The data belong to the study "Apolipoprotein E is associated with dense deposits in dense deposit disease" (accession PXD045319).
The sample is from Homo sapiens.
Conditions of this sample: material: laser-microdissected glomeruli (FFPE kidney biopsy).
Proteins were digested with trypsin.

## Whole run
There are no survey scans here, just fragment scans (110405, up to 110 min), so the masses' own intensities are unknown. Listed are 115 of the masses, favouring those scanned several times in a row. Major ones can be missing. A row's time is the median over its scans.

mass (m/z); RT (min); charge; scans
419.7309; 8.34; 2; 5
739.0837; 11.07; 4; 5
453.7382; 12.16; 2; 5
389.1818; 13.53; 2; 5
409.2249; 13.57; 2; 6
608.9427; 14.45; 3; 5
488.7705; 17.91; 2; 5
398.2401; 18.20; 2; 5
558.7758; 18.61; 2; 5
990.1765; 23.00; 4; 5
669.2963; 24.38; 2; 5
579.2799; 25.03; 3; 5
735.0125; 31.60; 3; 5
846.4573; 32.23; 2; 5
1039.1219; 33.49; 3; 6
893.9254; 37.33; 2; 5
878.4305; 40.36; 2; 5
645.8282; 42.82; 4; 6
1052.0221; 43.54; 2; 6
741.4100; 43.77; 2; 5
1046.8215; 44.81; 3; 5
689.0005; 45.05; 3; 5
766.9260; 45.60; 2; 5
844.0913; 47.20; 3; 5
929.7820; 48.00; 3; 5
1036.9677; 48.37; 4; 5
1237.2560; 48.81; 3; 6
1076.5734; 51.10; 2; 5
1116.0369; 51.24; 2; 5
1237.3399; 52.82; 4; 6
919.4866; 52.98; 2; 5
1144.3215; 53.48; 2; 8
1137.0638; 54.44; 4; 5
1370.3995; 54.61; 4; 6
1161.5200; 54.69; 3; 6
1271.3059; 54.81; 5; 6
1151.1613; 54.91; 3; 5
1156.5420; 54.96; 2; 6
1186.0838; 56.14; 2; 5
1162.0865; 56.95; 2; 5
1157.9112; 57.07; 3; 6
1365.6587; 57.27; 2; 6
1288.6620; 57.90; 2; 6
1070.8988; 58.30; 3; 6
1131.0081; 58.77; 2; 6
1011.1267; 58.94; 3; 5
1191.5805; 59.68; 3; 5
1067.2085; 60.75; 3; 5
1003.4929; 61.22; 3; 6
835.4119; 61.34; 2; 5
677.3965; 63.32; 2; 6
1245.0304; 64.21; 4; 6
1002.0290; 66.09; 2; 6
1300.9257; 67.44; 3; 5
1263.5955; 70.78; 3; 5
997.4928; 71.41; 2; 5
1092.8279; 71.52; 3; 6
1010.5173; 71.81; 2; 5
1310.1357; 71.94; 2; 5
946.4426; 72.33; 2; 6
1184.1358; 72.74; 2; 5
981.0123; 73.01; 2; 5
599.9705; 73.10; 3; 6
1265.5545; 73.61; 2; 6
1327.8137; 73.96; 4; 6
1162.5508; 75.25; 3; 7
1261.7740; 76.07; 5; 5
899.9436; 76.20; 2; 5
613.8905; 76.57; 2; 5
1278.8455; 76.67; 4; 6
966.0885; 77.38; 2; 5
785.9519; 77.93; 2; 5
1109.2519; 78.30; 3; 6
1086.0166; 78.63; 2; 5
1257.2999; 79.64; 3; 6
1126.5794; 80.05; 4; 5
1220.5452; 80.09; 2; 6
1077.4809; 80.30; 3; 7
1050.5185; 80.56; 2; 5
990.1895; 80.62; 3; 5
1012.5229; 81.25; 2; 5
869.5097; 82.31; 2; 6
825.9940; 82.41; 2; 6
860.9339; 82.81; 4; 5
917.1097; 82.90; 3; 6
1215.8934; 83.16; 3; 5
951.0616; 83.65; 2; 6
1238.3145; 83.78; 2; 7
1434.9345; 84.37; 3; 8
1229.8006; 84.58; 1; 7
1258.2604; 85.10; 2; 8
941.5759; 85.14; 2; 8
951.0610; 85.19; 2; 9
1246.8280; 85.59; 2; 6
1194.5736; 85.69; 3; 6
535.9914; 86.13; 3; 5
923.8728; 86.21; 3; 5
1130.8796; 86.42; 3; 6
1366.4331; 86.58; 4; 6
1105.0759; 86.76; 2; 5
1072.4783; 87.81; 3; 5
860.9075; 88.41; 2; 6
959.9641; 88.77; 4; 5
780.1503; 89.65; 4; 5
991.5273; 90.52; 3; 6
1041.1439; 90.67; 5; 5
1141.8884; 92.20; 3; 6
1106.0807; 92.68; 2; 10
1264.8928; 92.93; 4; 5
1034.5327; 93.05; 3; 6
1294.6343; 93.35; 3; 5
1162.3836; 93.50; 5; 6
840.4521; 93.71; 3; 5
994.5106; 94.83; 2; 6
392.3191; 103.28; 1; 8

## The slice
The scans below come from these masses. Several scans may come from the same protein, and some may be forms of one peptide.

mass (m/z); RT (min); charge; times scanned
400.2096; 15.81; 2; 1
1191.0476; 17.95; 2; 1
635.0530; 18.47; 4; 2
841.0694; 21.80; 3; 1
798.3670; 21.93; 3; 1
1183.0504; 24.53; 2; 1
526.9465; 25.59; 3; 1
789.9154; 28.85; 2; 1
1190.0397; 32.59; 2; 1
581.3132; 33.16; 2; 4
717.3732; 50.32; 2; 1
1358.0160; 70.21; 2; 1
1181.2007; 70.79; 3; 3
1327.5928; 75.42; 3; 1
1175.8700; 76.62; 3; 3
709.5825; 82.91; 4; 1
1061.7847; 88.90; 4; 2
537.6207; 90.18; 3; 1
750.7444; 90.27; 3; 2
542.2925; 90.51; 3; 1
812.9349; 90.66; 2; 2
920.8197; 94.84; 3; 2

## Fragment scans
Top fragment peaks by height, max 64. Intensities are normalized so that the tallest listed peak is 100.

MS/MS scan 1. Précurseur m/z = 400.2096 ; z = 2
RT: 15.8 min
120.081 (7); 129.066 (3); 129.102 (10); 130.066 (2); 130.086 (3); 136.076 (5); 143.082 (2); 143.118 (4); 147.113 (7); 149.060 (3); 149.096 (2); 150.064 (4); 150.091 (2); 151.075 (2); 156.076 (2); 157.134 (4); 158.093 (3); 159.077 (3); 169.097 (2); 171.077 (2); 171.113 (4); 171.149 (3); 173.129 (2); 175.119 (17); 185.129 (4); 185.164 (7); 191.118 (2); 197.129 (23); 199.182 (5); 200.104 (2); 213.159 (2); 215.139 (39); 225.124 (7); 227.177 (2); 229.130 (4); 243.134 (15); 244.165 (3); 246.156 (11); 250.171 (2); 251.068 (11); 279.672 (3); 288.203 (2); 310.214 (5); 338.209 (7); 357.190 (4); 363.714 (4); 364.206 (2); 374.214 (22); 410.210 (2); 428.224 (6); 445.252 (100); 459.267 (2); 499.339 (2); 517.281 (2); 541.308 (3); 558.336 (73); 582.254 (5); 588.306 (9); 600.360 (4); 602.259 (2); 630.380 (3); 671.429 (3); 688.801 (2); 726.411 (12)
What it could be: unassigned

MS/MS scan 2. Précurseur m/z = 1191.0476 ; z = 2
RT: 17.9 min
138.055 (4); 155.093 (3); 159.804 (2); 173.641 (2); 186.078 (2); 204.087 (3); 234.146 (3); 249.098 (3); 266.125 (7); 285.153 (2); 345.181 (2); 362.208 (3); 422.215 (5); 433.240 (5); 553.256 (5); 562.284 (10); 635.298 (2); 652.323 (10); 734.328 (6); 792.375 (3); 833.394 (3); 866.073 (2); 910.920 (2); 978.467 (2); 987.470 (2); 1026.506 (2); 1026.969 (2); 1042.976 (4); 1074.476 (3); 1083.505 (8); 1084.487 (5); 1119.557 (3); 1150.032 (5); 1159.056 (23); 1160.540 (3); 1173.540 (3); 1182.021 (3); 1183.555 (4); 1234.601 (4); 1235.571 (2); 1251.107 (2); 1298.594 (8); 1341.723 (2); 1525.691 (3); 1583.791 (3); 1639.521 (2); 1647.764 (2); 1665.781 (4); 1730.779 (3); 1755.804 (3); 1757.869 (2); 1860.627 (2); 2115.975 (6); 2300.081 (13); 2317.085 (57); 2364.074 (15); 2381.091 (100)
What it could be:
1. HQGVMVGM[+15.9949]GQK[+14.0157]DSYVGDEAQSK (0.85)
Protein: Actin, cytoplasmic 2 (ACTG1, P63261) (or a close relative)
Peak assignments:
234.146 → y2
249.098 → b2-NH3
266.125 → b2
345.181 → y3-NH3
362.208 → y3
422.215 → b4
433.240 → y4
553.256 → b5
562.284 → y5
635.298 → b6-NH3
652.323 → b6
734.328 → y7
833.394 → y8
978.467 → y9-H2O
1074.476 → b20^2+
1083.505 → y10
1159.056 → parent-CH4SO^2+
1183.555 → b11
1234.601 → b12-CH4SO
1298.594 → b12
1525.691 → y14
1647.764 → b15
1665.781 → y16-CH4SO
1755.804 → b17-CH4SO
2115.975 → y20
2381.091 → parent

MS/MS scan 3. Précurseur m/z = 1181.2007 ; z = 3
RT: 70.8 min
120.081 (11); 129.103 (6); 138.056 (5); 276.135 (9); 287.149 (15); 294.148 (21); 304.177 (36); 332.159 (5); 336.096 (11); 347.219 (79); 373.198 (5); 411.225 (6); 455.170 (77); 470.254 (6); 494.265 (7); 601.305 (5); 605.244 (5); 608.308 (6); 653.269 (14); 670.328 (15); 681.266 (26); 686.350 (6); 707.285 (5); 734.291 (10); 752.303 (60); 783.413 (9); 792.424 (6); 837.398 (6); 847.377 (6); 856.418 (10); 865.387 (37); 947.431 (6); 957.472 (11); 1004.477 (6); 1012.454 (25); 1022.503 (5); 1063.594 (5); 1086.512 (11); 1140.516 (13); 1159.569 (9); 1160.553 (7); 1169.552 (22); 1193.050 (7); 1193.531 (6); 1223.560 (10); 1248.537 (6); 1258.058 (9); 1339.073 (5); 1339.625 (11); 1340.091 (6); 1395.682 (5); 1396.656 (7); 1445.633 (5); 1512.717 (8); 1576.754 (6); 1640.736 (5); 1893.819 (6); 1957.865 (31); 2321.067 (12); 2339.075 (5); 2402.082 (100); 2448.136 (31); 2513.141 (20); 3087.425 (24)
What it could be:
1. FRC[+47.9847]PEALFQPSFLGMESC[+57.0215]GIHETTFNSIM[+15.9949]K (0.90)
Protein: Actin, cytoplasmic 2 (ACTG1, P63261) (or a close relative)
Peak assignments:
120.081 → Imm-F
129.103 → y1-H2O
276.135 → y2-H2O
287.149 → b2-NH3
294.148 → y2
304.177 → b2
332.159 → PSF internal
411.225 → PEAL internal
455.170 → b3
494.265 → y4
608.308 → y5
653.269 → a5
681.266 → b5
686.350 → PEALFQ internal
734.291 → b6-H2O
752.303 → b6
792.424 → y7-CH4SO
847.377 → b7-H2O
856.418 → y7
865.387 → b7
957.472 → y8
1012.454 → b8
1086.512 → y9
1140.516 → b9
1159.569 → y10-CH4SO
1640.736 → y14
2402.082 → y21
3087.425 → y27

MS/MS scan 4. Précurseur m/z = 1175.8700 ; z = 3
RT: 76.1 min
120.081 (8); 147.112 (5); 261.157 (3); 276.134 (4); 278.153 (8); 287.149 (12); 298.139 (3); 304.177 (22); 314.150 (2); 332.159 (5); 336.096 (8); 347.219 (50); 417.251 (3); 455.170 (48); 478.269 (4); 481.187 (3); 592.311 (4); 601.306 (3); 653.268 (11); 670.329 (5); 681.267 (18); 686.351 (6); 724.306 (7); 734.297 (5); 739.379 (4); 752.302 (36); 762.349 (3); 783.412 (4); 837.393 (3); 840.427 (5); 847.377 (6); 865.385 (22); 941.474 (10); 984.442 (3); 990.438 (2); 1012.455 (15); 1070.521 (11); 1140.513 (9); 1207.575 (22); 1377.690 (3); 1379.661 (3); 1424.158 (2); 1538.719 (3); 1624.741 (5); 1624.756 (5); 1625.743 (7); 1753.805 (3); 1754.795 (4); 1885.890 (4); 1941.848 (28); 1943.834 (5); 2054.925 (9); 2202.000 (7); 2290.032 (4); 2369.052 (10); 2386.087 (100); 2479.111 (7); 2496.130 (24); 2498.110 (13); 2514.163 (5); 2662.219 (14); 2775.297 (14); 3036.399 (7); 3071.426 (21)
Compared with scan 3, the neutral mass is about 15.99 Da lighter. The peaks in common include scan 3's b2, b3, b5, b6, b7, b8 and b9. Moved by the same mass: scan 3's y2 to 278.153, y4 to 478.269, y5 to 592.311, y7 to 840.427, y8 to 941.474.
What it could be:
1. FRC[+47.9847]PEALFQPSFLGMESC[+57.0215]GIHETTFNSIMK (0.90)
Protein: Actin, cytoplasmic 2 (ACTG1, P63261) (or a close relative)
Peak assignments:
120.081 → Imm-F
147.112 → y1
261.157 → LF internal
276.134 → FQ internal
278.153 → y2
287.149 → b2-NH3
298.139 → PEA internal
304.177 → b2
314.150 → PSF-H2O internal
332.159 → PSF internal
455.170 → b3
478.269 → y4
592.311 → y5
653.268 → a5
681.267 → b5
686.351 → PEALFQ internal
724.306 → a6
734.297 → b6-H2O
739.379 → y6
752.302 → b6
837.393 → a7
840.427 → y7
847.377 → b7-H2O
865.385 → b7
941.474 → y8
1012.455 → b8
1070.521 → y9
1140.513 → b9
1207.575 → y10
1377.690 → y12
1624.741 → y14
1625.743 → y14 M+1
1754.795 → b15-H2O
1941.848 → y17
2054.925 → y18
2202.000 → y19
2369.052 → y21-NH3
2386.087 → y21
2496.130 → y22-H2O
2514.163 → y22
3071.426 → y27

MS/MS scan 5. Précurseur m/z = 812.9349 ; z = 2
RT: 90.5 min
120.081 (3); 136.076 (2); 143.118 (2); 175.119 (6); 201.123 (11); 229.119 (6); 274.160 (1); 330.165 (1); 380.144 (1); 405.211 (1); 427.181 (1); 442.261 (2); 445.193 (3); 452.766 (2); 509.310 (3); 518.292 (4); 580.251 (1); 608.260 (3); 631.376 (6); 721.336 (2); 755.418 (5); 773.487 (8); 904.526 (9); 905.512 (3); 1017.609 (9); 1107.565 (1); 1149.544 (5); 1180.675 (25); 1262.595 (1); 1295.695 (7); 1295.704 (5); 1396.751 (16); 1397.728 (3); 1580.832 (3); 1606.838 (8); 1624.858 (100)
What it could be:
1. DLTDYLMK[+14.0157]ILTER (0.90)
Protein: Actin, cytoplasmic 2 (ACTG1, P63261) (or a close relative)
Peak assignments:
136.076 → Imm-Y
175.119 → y1
201.123 → a2
229.119 → b2
274.160 → MK[+14.0157] internal
330.165 → b3
380.144 → TDY internal
405.211 → y3
427.181 → b4-H2O
445.193 → b4
452.766 → y7^2+
509.310 → y8^2+
518.292 → y4
608.260 → b5
631.376 → y5
721.336 → b6
755.418 → y12^2+
773.487 → y6
904.526 → y7
1017.609 → y8
1107.565 → b9
1180.675 → y9
1295.704 → y10
1396.751 → y11
1624.858 → parent

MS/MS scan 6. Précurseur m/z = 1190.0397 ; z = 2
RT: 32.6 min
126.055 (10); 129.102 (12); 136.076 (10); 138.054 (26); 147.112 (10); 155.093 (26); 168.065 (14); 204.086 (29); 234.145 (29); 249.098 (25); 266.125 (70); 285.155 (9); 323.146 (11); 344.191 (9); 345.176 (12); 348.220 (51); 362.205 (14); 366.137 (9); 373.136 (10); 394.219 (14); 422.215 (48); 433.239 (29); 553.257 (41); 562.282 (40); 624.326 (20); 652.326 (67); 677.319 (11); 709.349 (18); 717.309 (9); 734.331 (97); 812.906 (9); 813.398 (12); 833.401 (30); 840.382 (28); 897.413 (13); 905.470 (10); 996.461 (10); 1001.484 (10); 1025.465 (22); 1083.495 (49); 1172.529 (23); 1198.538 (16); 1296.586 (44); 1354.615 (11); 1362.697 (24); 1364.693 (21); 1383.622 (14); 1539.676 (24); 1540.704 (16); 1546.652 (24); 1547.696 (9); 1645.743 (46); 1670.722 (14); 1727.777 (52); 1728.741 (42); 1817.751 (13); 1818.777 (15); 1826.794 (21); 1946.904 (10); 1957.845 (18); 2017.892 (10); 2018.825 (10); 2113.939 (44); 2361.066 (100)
Relative to scan 2, this peptide measures about 2.02 Da lighter. The peaks in common include that scan's b6, y2, y3, y4, y5, y7, y8 and y10. Moved by the same mass: scan 2's b12 to 1296.586, b15 to 1645.743, y20 to 2113.939.
What it could be:
1. HQGVMVGMGQK[+27.9949]DSYVGDEAQSK (0.90)
Protein: Actin, cytoplasmic 2 (ACTG1, P63261) (or a close relative)
Peak assignments:
129.102 → y1-H2O
136.076 → Imm-Y
147.112 → y1
234.145 → y2
249.098 → b2-NH3
266.125 → b2
285.155 → QK[+27.9949] internal
323.146 → b3
344.191 → y3-H2O
345.176 → y3-NH3
362.205 → y3
373.136 → GDEA internal
394.219 → a4
422.215 → b4
433.239 → y4
553.257 → b5
562.282 → y5
624.326 → a6
652.326 → b6
677.319 → y6
709.349 → b7
717.309 → y7-NH3
734.331 → y7
833.401 → y8
840.382 → b8
897.413 → b9
996.461 → y9
1025.465 → b10
1083.495 → y10
1198.538 → y11
1296.586 → b12
1354.615 → y12
1383.622 → b13
1539.676 → y14
1546.652 → b14
1645.743 → b15
1670.722 → y15
1727.777 → y16
1826.794 → y17
1957.845 → y18
2017.892 → b19
2113.939 → y20

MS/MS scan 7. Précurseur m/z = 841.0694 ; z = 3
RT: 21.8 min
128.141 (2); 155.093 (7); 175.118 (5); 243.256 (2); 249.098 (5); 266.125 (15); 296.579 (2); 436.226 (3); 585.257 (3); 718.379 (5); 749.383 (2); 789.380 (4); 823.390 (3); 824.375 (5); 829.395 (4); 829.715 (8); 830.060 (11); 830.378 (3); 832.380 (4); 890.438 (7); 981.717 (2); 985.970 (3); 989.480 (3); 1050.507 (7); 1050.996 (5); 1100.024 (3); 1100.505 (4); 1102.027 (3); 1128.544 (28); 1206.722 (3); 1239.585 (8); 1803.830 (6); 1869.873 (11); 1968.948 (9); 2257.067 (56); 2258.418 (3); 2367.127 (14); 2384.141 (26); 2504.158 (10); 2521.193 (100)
What it could be:
1. HQGVMVGMGQK[+14.0157]DSYVGDEAQSKR (0.30)
2. HQGVMVGMGQKD[+14.0157]SYVGDEAQSKR (0.05)
The fragments leave the site open.
Protein: Actin, cytoplasmic 2 (ACTG1, P63261) (or a close relative), if the peptide is right
Peak assignments (top candidate):
175.118 → y1
249.098 → b2-NH3
266.125 → b2
718.379 → y6
890.438 → y8
1050.507 → y19^2+
1100.024 → y20^2+
1128.544 → y21^2+
1239.585 → y11
1803.830 → b17
1869.873 → y17
1968.948 → y18
2367.127 → y22-NH3
2384.141 → y22
2521.193 → parent

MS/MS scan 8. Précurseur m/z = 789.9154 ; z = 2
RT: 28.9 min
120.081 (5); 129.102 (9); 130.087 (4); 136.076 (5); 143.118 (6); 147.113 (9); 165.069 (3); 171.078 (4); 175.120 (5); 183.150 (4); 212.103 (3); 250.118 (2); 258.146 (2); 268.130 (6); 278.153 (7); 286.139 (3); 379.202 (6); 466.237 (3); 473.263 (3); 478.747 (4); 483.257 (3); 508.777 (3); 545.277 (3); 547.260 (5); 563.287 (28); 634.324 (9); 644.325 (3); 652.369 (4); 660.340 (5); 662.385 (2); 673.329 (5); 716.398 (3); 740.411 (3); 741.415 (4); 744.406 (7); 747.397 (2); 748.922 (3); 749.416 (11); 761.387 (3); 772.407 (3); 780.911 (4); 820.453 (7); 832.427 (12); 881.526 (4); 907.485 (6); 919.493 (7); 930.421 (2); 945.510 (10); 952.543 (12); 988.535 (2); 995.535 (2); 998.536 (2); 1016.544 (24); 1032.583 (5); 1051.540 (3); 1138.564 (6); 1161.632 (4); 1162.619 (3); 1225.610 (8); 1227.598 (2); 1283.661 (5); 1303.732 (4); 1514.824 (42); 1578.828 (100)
What it could be:
1. M[+15.9949]QK[+14.0157]EITALAPSTMK (0.85)
Protein: Actin, cytoplasmic 2 (ACTG1, P63261) (or a close relative)
Peak assignments:
129.102 → y1-H2O
130.087 → y1-NH3
147.113 → y1
212.103 → b2-CH4SO
268.130 → PST-H2O internal
278.153 → y2
286.139 → PST internal
379.202 → y3
466.237 → y4
473.263 → b8^2+
483.257 → b4-CH4SO
508.777 → b9^2+
545.277 → y5-H2O
547.260 → b4
563.287 → y5
634.324 → y6
652.369 → y12^2+
660.340 → b5
716.398 → y13^2+
761.387 → b6
780.911 → parent-H2O^2+
832.427 → b7
919.493 → y9
945.510 → b8
952.543 → b9-CH4SO
998.536 → b9-H2O
1016.544 → b9
1032.583 → y10
1283.661 → b12-H2O
1303.732 → y12
1578.828 → parent

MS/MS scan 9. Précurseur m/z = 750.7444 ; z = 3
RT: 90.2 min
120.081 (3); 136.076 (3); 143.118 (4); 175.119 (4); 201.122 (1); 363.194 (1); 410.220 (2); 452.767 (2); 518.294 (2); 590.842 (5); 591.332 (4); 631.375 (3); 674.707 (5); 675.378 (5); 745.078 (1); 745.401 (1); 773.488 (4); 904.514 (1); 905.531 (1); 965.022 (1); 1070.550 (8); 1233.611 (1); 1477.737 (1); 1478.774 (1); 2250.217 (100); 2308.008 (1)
What it could be:
1. LDLAGRDLTDYLMK[+14.0157]ILTER (0.40)
Protein: Actin, cytoplasmic 2 (ACTG1, P63261) (or a close relative), if the peptide is right
Peak assignments:
136.076 → Imm-Y
175.119 → y1
201.122 → a2
452.767 → y7^2+
518.294 → y4
590.842 → y9^2+
631.375 → y5
674.707 → y17^3+
773.488 → y6
965.022 → b17-H2O^2+
1070.550 → b10
1233.611 → b11
1477.737 → b13
2250.217 → parent

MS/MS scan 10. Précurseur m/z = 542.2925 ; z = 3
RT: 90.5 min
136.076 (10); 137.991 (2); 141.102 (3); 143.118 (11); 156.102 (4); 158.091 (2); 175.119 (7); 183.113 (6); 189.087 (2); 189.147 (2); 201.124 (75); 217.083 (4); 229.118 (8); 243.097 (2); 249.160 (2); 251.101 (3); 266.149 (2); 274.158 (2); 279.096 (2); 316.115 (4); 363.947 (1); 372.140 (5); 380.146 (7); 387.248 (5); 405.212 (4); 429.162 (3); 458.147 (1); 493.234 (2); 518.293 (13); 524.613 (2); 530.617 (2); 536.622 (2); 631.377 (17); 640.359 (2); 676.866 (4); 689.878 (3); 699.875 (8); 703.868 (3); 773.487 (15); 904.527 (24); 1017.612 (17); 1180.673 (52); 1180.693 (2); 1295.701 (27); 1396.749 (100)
Same neutral mass as scan 5, at another charge and at about the same time. The peaks in common include that scan's y4, y5, y6, y7, y8, y9, y10 and y11.
What it could be:
1. DLTDYLMK[+14.0157]ILTER (0.90)
Protein: Actin, cytoplasmic 2 (ACTG1, P63261) (or a close relative)
Peak assignments:
136.076 → Imm-Y
158.091 → y1-NH3
175.119 → y1
189.087 → TD-CO internal
201.124 → a2
217.083 → TD internal
229.118 → b2
251.101 → DY-CO internal
274.158 → MK[+14.0157] internal
279.096 → DY internal
380.146 → TDY internal
387.248 → y6^2+
405.212 → y3
518.293 → y4
536.622 → parent-NH3^3+
631.377 → y5
689.878 → y11-H2O^2+
773.487 → y6
904.527 → y7
1017.612 → y8
1180.673 → y9
1295.701 → y10
1396.749 → y11

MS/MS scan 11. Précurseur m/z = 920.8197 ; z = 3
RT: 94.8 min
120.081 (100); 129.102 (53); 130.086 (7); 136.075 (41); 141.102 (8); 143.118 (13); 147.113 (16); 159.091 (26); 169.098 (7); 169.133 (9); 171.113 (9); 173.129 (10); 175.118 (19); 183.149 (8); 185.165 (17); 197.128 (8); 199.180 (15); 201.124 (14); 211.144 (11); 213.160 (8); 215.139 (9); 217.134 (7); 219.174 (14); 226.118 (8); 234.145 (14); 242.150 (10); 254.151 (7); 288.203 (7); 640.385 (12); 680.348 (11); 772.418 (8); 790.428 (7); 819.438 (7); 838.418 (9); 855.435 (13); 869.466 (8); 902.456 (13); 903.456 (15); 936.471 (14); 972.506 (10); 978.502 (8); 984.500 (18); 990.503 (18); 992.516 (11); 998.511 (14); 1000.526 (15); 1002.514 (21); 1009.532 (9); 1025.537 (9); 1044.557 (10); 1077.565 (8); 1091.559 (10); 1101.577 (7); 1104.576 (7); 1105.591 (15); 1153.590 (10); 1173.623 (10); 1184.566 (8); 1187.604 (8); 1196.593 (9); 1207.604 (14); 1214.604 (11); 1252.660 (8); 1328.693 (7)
What it could be:
1. K[+14.0157]YSVWIGGSILASLSTFQQM[+15.9949]WISK (0.30)
Protein: Actin, cytoplasmic 2 (ACTG1, P63261) (or a close relative), if the peptide is right
Peak assignments:
120.081 → Imm-F
129.102 → y1-H2O
130.086 → y1-NH3
136.075 → Imm-Y
147.113 → y1
159.091 → Imm-W
234.145 → y2
680.348 → y5
936.471 → y7
992.516 → b9
1105.591 → b10
1184.566 → y9
1207.604 → b21^2+

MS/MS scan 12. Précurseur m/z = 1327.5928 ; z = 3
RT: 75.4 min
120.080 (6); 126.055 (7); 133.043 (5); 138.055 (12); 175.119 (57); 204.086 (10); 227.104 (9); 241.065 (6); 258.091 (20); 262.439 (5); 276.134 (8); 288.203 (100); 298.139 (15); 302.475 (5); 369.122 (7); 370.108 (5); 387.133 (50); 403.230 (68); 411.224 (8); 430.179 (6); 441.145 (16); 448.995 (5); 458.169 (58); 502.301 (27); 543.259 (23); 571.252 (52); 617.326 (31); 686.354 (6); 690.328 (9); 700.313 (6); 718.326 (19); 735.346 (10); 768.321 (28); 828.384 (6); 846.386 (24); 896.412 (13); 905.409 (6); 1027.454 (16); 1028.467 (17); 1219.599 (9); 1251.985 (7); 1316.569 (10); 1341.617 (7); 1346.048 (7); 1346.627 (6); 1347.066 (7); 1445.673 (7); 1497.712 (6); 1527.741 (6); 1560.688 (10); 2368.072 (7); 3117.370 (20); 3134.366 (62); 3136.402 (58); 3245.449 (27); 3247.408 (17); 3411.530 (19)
What it could be:
1. C[+57.0215]PEALFQPSFLGMESC[+57.0215]GIHETTFNSIMKC[+47.9847]DVDIR (0.40)
Protein: Actin, cytoplasmic 2 (ACTG1, P63261) (or a close relative), if the peptide is right
Peak assignments:
120.080 → Imm-F
133.043 → a1
175.119 → y1
227.104 → PE internal
258.091 → b2
276.134 → FQ internal
288.203 → y2
298.139 → PEA internal
369.122 → b3-H2O
387.133 → b3
403.230 → y3
411.224 → PEAL internal
430.179 → a4
458.169 → b4
502.301 → y4
543.259 → a5
571.252 → b5
617.326 → y5
686.354 → PEALFQ internal
690.328 → a6
700.313 → b6-H2O
718.326 → b6
768.321 → y6
846.386 → b7
896.412 → y7
1027.454 → y8
1341.617 → y11
3117.370 → y27-H2O
3245.449 → y28-H2O

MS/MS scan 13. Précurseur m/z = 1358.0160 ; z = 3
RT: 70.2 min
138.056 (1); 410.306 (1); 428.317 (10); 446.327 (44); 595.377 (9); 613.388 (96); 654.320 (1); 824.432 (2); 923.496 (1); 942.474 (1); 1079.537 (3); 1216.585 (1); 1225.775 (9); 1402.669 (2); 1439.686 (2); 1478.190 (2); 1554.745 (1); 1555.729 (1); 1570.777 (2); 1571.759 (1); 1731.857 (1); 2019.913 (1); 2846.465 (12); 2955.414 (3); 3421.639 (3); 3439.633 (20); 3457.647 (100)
What it could be:
1. GILTLKYPIEHGIVTN[+0.9840]WDDMEKIWHHTFYNELR at M+2 (0.55)
Protein: Actin, cytoplasmic 2 (ACTG1, P63261) (or a close relative), if the peptide is right
Peak assignments:
942.474 → y7
1079.537 → y8
1216.585 → y9
1402.669 → y10

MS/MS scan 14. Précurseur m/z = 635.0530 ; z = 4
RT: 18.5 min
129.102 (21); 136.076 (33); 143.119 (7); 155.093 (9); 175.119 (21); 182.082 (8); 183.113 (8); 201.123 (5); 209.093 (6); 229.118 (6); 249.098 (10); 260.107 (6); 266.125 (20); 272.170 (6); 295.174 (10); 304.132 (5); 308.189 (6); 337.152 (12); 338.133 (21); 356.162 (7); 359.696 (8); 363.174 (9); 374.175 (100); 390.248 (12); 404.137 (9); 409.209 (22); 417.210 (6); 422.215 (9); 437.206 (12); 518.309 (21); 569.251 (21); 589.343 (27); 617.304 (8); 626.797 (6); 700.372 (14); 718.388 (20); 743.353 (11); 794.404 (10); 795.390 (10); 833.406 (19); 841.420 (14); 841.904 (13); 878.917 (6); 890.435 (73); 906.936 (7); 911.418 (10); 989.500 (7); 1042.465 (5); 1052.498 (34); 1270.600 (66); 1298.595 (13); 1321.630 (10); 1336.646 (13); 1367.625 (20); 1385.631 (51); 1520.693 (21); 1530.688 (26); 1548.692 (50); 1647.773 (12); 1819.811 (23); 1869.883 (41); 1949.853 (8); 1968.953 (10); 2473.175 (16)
Against scan 2, this peptide measures about 156.10 Da heavier. Recurring here: scan 2's b2, b4, b12 and b15. Shifted by that mass: that scan's y2 to 390.248 (y3 here), y3 to 518.309 (y4 here), y4 to 589.343 (y5 here), y5 to 718.388 (y6 here), y7 to 890.435 (y8 here).
What it could be:
1. HQGVM[+15.9949]VGMGQK[+14.0157]DSYVGDEAQSKR (0.70)
2. HQGVM[+15.9949]VGMGQKD[+14.0157]SYVGDEAQSKR (0.15)
The fragments leave the site open.
Protein: Actin, cytoplasmic 2 (ACTG1, P63261) (or a close relative)
Peak assignments (top candidate):
136.076 → Imm-Y
175.119 → y1
249.098 → b2-NH3
266.125 → b2
295.174 → y5^2+
304.132 → GVM[+15.9949] internal
359.696 → y6^2+
363.174 → b7^2+
390.248 → y3
417.210 → y7^2+
422.215 → b4
437.206 → y8-NH3^2+
518.309 → y4
569.251 → b5
589.343 → y5
700.372 → y6-H2O
718.388 → y6
833.406 → y7
841.420 → y15^2+
890.435 → y8
906.936 → y16^2+
989.500 → y9
1270.600 → a12
1298.595 → b12
1321.630 → b13-CH4SO
1367.625 → b13-H2O
1385.631 → b13
1520.693 → a14
1530.688 → b14-H2O
1548.692 → b14
1647.773 → b15
1819.811 → b17
1869.883 → y17
1968.953 → y18

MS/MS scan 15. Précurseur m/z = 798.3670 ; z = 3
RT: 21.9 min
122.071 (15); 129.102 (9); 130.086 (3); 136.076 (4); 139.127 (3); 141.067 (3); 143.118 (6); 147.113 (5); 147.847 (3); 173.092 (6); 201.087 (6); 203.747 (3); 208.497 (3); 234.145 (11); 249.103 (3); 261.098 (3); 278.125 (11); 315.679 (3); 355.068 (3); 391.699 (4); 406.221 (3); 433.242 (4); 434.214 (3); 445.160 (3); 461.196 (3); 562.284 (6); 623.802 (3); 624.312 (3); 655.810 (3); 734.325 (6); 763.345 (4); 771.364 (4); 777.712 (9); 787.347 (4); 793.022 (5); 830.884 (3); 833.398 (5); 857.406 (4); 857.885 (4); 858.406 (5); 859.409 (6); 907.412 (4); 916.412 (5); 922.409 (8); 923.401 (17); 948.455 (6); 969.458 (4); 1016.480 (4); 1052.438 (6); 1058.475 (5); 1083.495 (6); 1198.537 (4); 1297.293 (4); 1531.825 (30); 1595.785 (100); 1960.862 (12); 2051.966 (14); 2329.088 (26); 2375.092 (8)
What it could be:
1. [+26.0157]-HQGVM[+15.9949]VGMGQKDSYVGDEAQSK (0.20)
2. [+26.0157]-HQGVMVGM[+15.9949]GQKDSYVGDEAQSK (0.10)
The fragments leave the site open.
Protein: Actin, cytoplasmic 2 (ACTG1, P63261) (or a close relative), if the peptide is right
Peak assignments (top candidate):
129.102 → y1-H2O
130.086 → y1-NH3
136.076 → Imm-Y
147.113 → y1
173.092 → y3-NH3^2+
234.145 → y2
433.242 → y4
562.284 → y5
655.810 → b12^2+
734.325 → y7
833.398 → y8
907.412 → b17-H2O^2+
916.412 → b17^2+
1083.495 → y10
1198.537 → y11
1960.862 → b18

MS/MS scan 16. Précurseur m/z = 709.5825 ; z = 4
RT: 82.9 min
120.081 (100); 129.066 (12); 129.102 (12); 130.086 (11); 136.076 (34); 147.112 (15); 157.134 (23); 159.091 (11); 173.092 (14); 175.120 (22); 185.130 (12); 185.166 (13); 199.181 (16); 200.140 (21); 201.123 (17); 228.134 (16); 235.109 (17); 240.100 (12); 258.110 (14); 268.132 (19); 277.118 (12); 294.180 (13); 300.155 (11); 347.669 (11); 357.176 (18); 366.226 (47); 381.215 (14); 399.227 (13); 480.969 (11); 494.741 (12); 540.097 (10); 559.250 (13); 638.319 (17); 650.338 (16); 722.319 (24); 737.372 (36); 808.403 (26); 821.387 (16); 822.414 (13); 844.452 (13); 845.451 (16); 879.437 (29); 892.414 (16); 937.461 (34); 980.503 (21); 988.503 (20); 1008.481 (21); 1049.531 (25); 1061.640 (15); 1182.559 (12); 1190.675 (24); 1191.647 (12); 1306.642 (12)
What it could be:
1. EK[+27.9949]LC[+57.0215]YVALDFEQEMATAASSSSLEK (0.55)
2. [+27.9949]-EKLC[+57.0215]YVALDFEQEMATAASSSSLEK (0.35)
The fragments leave the site open.
Protein: Actin, cytoplasmic 2 (ACTG1, P63261) (or a close relative)
Peak assignments (top candidate):
120.081 → Imm-F
129.102 → y1-H2O
130.086 → y1-NH3
136.076 → Imm-Y
147.112 → y1
157.134 → AL-CO internal
173.092 → AT internal
185.130 → AL internal
201.123 → SL internal
240.100 → EQ-H2O internal
258.110 → EQ internal
268.132 → b2-H2O
277.118 → FE internal
300.155 → ALD internal
381.215 → b3-H2O
399.227 → b3
494.741 → b8-NH3^2+
559.250 → b4
650.338 → y6
722.319 → b5
737.372 → y7
808.403 → y8
821.387 → b6
879.437 → y9
892.414 → b7
980.503 → y10
1182.559 → y12

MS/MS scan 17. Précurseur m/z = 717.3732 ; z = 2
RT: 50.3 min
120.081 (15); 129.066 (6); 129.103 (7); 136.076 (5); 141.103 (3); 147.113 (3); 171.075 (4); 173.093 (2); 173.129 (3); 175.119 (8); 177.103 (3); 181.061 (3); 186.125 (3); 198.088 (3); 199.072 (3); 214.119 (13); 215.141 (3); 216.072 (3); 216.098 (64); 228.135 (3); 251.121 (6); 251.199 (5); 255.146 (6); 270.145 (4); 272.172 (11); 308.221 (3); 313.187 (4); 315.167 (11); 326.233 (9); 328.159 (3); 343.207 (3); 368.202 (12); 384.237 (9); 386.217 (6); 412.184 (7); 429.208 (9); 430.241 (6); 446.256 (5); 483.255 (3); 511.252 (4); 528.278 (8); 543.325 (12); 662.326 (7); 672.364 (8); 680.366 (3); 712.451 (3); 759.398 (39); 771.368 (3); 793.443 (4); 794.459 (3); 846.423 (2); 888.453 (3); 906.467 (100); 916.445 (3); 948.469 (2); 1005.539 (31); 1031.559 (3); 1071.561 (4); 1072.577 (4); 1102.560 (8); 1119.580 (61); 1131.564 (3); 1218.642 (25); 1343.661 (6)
What it could be:
1. TNVNVFSELSAPR (0.99)
Protein: Retinoic acid-induced protein 3 (GPRC5A, Q8NFJ5)
Peak assignments:
120.081 → Imm-F
175.119 → y1
186.125 → NV-CO internal
198.088 → b2-H2O
199.072 → b2-NH3
214.119 → NV internal
216.098 → b2
255.146 → y2-NH3
272.172 → y2
313.187 → VNV internal
315.167 → b3
328.159 → NVN internal
343.207 → y3
412.184 → b4-NH3
429.208 → b4
430.241 → y4
511.252 → b5-NH3
528.278 → b5
543.325 → y5
672.364 → y6
759.398 → y7
888.453 → y8-H2O
906.467 → y8
1005.539 → y9
1102.560 → y10-NH3
1119.580 → y10
1218.642 → y11

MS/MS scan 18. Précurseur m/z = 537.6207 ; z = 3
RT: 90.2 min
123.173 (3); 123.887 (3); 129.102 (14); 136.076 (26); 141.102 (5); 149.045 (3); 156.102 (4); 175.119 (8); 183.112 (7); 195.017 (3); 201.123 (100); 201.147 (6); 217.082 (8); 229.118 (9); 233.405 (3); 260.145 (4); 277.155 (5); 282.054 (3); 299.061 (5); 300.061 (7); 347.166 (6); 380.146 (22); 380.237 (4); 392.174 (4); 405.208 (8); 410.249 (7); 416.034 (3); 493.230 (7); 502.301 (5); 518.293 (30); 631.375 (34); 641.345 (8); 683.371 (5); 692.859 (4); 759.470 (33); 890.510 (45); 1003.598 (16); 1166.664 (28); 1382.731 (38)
Compared with scan 5, this peptide measures about 14.01 Da lighter. Shared peaks include that scan's b2, y1, y3, y4 and y5. Shifted by that mass, divided by the ion's charge: scan 5's y6 to 759.470, y7 to 890.510, y8 to 1003.598, y8^2+ to 502.301, y9 to 1166.664.
What it could be:
1. DLTDYLMKILTER (0.99)
Protein: Actin, cytoplasmic 2 (ACTG1, P63261) (or a close relative)
Peak assignments:
136.076 → Imm-Y
175.119 → y1
201.123 → a2
217.082 → TD internal
229.118 → b2
277.155 → YL internal
380.146 → TDY internal
380.237 → y6^2+
405.208 → y3
493.230 → LTDY internal
502.301 → y8^2+
518.293 → y4
631.375 → y5
641.345 → y10^2+
759.470 → y6
890.510 → y7
1003.598 → y8
1166.664 → y9
1382.731 → y11

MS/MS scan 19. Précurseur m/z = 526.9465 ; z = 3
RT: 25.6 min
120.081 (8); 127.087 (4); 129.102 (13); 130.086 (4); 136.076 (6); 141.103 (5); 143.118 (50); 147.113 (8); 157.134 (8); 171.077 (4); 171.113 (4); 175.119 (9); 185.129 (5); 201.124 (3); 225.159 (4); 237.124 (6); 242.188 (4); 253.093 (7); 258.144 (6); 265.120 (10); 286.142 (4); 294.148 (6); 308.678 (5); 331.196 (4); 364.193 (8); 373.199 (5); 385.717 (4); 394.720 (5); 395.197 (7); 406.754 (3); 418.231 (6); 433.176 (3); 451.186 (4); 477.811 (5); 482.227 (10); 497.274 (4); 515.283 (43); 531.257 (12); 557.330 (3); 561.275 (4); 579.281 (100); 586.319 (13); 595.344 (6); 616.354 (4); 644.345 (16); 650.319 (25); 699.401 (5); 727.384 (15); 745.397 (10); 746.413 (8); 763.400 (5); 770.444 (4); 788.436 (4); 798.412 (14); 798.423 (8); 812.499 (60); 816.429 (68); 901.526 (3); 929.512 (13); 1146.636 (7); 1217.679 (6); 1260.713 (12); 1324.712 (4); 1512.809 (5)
What it could be:
1. MQK[+14.0157]EITALAPSTM[+15.9949]K (0.70)
2. MQKE[+14.0157]ITALAPSTM[+15.9949]K (0.15)
The fragments leave the site open.
Protein: Actin, cytoplasmic 2 (ACTG1, P63261) (or a close relative)
Peak assignments (top candidate):
129.102 → y1-H2O
130.086 → y1-NH3
147.113 → y1
157.134 → AL-CO internal
185.129 → AL internal
286.142 → PST internal
294.148 → y2
331.196 → y3-CH4SO
364.193 → b6-H2O^2+
373.199 → b6^2+
395.197 → y3
418.231 → y4-CH4SO
433.176 → PSTM[+15.9949] internal
482.227 → y4
515.283 → y5-CH4SO
531.257 → b4
561.275 → y5-H2O
579.281 → y5
586.319 → y6-CH4SO
644.345 → b5
650.319 → y6
699.401 → y7-CH4SO
727.384 → b6-H2O
745.397 → b6
763.400 → y7
770.444 → y8-CH4SO
788.436 → a7
798.423 → b7-H2O
816.429 → b7
929.512 → b8

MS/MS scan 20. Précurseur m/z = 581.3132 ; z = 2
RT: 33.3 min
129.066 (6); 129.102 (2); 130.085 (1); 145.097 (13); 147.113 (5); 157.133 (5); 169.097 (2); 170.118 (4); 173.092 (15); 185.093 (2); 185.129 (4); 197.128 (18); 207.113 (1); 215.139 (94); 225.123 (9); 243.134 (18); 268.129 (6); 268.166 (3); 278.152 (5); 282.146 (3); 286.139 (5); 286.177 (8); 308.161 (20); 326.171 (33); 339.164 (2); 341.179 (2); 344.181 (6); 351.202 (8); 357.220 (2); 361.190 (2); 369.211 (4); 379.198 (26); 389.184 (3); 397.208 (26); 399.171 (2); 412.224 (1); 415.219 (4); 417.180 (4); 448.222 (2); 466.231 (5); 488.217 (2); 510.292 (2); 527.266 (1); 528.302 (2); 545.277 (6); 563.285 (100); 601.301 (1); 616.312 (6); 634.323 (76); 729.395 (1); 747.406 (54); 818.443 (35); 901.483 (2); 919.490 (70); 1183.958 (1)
Against scan 8, this peptide measures about 417.20 Da lighter. Recurring here: scan 8's y1, y2, y3, y4, y5, y6 and y9. Shifted by that mass: that scan's b5 to 243.134 (b2 here), b6 to 344.181 (b3 here), b7 to 415.219 (b4 here), b8 to 528.302 (b5 here).
What it could be:
1. EITALAPSTMK (0.99)
Protein: Actin, cytoplasmic 2 (ACTG1, P63261) (or a close relative)
Peak assignments:
129.102 → y1-H2O
130.085 → y1-NH3
145.097 → TA-CO internal
147.113 → y1
157.133 → AL-CO internal
169.097 → AP internal
173.092 → TA internal
185.093 → PS internal
185.129 → AL internal
215.139 → a2
225.123 → b2-H2O
243.134 → b2
268.129 → PST-H2O internal
268.166 → ITA-H2O internal
278.152 → y2
282.146 → y5^2+
286.139 → PST internal
286.177 → ITA internal
326.171 → b3-H2O
344.181 → b3
361.190 → y3-H2O
369.211 → LAPS internal
379.198 → y3
397.208 → b4-H2O
415.219 → b4
417.180 → PSTM internal
448.222 → y4-H2O
466.231 → y4
510.292 → b5-H2O
528.302 → b5
545.277 → y5-H2O
563.285 → y5
616.312 → y6-H2O
634.323 → y6
729.395 → y7-H2O
747.406 → y7
818.443 → y8
901.483 → y9-H2O
919.490 → y9

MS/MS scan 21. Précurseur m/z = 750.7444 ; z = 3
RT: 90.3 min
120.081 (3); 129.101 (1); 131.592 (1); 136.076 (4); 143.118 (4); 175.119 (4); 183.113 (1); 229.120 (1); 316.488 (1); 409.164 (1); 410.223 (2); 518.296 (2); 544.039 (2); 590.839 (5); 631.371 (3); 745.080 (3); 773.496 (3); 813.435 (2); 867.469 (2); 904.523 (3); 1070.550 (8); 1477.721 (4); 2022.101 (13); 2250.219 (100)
What it could be:
1. LDLAGRDLTDYLMK[+14.0157]ILTER (0.40)
Protein: Actin, cytoplasmic 2 (ACTG1, P63261) (or a close relative), if the peptide is right
Peak assignments:
136.076 → Imm-Y
175.119 → y1
229.120 → b2
518.296 → y4
590.839 → y9^2+
631.371 → y5
745.080 → parent-NH3^3+
773.496 → y6
904.523 → y7
1070.550 → b10
1477.721 → b13
2022.101 → y17
2250.219 → parent

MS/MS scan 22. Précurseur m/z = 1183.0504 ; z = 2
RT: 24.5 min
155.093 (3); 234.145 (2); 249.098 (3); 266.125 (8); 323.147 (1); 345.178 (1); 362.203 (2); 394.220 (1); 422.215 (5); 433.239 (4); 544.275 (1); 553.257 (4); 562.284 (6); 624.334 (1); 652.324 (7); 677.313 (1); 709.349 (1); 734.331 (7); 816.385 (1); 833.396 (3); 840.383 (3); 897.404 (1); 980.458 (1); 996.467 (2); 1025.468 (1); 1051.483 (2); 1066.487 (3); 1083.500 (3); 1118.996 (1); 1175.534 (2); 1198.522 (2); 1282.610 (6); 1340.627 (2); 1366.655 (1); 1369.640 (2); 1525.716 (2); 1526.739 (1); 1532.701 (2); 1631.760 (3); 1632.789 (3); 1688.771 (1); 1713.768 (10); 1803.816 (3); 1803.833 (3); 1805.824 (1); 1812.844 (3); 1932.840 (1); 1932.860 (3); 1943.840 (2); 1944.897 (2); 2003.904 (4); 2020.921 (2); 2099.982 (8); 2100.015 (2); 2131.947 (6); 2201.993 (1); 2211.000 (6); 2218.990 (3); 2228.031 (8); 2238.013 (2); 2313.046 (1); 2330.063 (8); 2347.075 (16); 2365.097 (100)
Against scan 2, the neutral mass is about 15.99 Da lighter. Shared peaks include scan 2's y2, y3, y4, y5, y7, y8, y10 and y14. Shifted by that mass, divided by the ion's charge: that scan's b12 to 1282.610, b15 to 1631.760, b20^2+ to 1066.487, y20 to 2099.982.
What it could be:
1. HQGVMVGMGQK[+14.0157]DSYVGDEAQSK (0.90)
Protein: Actin, cytoplasmic 2 (ACTG1, P63261) (or a close relative)
Peak assignments:
234.145 → y2
249.098 → b2-NH3
266.125 → b2
323.147 → b3
345.178 → y3-NH3
362.203 → y3
394.220 → a4
422.215 → b4
433.239 → y4
544.275 → y5-H2O
553.257 → b5
562.284 → y5
624.334 → a6
652.324 → b6
677.313 → y6
709.349 → b7
734.331 → y7
816.385 → b15^2+
833.396 → y8
840.383 → b8
897.404 → b9
996.467 → y9
1025.468 → b10
1066.487 → b20^2+
1083.500 → y10
1198.522 → y11
1282.610 → b12
1340.627 → y12
1369.640 → b13
1525.716 → y14
1532.701 → b14
1631.760 → b15
1688.771 → b16
1713.768 → y16
1803.816 → b17
1812.844 → y17
1932.860 → b18
2003.904 → b19
2099.982 → y20
2131.947 → b20
2211.000 → y21-NH3
2218.990 → b21
2228.031 → y21
2365.097 → parent

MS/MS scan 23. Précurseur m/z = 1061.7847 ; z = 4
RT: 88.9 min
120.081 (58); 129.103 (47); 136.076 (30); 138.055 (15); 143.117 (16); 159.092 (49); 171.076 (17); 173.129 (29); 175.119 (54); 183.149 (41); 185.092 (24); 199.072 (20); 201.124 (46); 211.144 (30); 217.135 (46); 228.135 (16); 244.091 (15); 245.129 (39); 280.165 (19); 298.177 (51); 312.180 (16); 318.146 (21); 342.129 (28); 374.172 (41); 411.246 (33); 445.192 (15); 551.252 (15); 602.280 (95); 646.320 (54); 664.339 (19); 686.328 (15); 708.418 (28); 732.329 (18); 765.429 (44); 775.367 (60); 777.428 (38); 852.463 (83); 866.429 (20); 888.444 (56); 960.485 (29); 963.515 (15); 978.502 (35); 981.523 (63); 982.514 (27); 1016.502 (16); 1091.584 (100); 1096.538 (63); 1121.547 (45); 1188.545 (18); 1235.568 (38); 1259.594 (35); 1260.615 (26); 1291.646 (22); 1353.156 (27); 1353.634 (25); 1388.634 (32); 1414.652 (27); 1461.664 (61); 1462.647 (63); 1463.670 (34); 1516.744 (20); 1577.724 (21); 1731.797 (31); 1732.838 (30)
What it could be:
1. KYSVWIGGSILASLSTFQQM[+15.9949]WISKQEYDESGPSIVHR (0.90)
Protein: Actin, cytoplasmic 2 (ACTG1, P63261) (or a close relative)
Peak assignments:
120.081 → Imm-F
136.076 → Imm-Y
159.092 → Imm-W
175.119 → y1
228.135 → IGG internal
280.165 → PSI-H2O internal
298.177 → PSI internal
312.180 → y2
411.246 → y3
664.339 → b5
708.418 → y6
765.429 → y7
777.428 → b6
852.463 → y8
866.429 → y15^2+
960.485 → b9-H2O
963.515 → y9-H2O
978.502 → b9
981.523 → y9
1091.584 → b10
1096.538 → y10
1259.594 → y11
1291.646 → b23-H2O^2+
1388.634 → y12
1731.797 → y15

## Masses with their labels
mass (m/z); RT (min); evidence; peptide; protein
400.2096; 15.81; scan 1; unassigned; -
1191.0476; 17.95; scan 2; HQGVMVGM[+15.9949]GQK[+14.0157]DSYVGDEAQSK; ACTG1 (or a close relative)
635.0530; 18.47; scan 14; HQGVM[+15.9949]VGMGQK[+14.0157]DSYVGDEAQSKR (site uncertain); ACTG1 (or a close relative)
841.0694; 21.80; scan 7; HQGVMVGMGQK[+14.0157]DSYVGDEAQSKR (only a guess); ACTG1 (or a close relative), if the peptide is right
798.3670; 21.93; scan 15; [+26.0157]-HQGVM[+15.9949]VGMGQKDSYVGDEAQSK (only a guess); ACTG1 (or a close relative), if the peptide is right
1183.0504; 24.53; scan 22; HQGVMVGMGQK[+14.0157]DSYVGDEAQSK; ACTG1 (or a close relative)
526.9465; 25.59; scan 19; MQK[+14.0157]EITALAPSTM[+15.9949]K (site uncertain); ACTG1 (or a close relative)
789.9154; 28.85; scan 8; M[+15.9949]QK[+14.0157]EITALAPSTMK; ACTG1 (or a close relative)
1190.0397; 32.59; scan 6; HQGVMVGMGQK[+27.9949]DSYVGDEAQSK; ACTG1 (or a close relative)
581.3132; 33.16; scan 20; EITALAPSTMK; ACTG1 (or a close relative)
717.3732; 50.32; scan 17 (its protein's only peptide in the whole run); TNVNVFSELSAPR; GPRC5A (rests on one peptide)
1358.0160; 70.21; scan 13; GILTLKYPIEHGIVTN[+0.9840]WDDMEKIWHHTFYNELR at M+2 (uncertain); ACTG1 (or a close relative), if the peptide is right
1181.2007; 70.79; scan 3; FRC[+47.9847]PEALFQPSFLGMESC[+57.0215]GIHETTFNSIM[+15.9949]K; ACTG1 (or a close relative)
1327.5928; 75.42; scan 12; C[+57.0215]PEALFQPSFLGMESC[+57.0215]GIHETTFNSIMKC[+47.9847]DVDIR (only a guess); ACTG1 (or a close relative), if the peptide is right
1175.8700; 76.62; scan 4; FRC[+47.9847]PEALFQPSFLGMESC[+57.0215]GIHETTFNSIMK; ACTG1 (or a close relative)
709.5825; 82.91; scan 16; EK[+27.9949]LC[+57.0215]YVALDFEQEMATAASSSSLEK (site uncertain); ACTG1 (or a close relative)
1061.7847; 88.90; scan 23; KYSVWIGGSILASLSTFQQM[+15.9949]WISKQEYDESGPSIVHR; ACTG1 (or a close relative)
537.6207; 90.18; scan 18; DLTDYLMKILTER; ACTG1 (or a close relative)
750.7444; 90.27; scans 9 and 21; LDLAGRDLTDYLMK[+14.0157]ILTER (only a guess); ACTG1 (or a close relative), if the peptide is right
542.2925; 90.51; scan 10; DLTDYLMK[+14.0157]ILTER; ACTG1 (or a close relative)
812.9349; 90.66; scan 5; DLTDYLMK[+14.0157]ILTER; ACTG1 (or a close relative)
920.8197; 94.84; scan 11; K[+14.0157]YSVWIGGSILASLSTFQQM[+15.9949]WISK (only a guess); ACTG1 (or a close relative), if the peptide is right

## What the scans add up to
- Scans 2, 3, 4, 5, 6, 8, 10, 14, 16, 18, 19, 20, 22 and 23: 8 peptides of Actin, cytoplasmic 2 (ACTG1, P63261). These scans cover residues 40-62, 184-196, 214-238, 255-284, 313-326 and 336-372 of its 375 residues. Each could also come from a close relative. Scans 7, 9, 11, 12, 13, 15 and 21 may belong here too.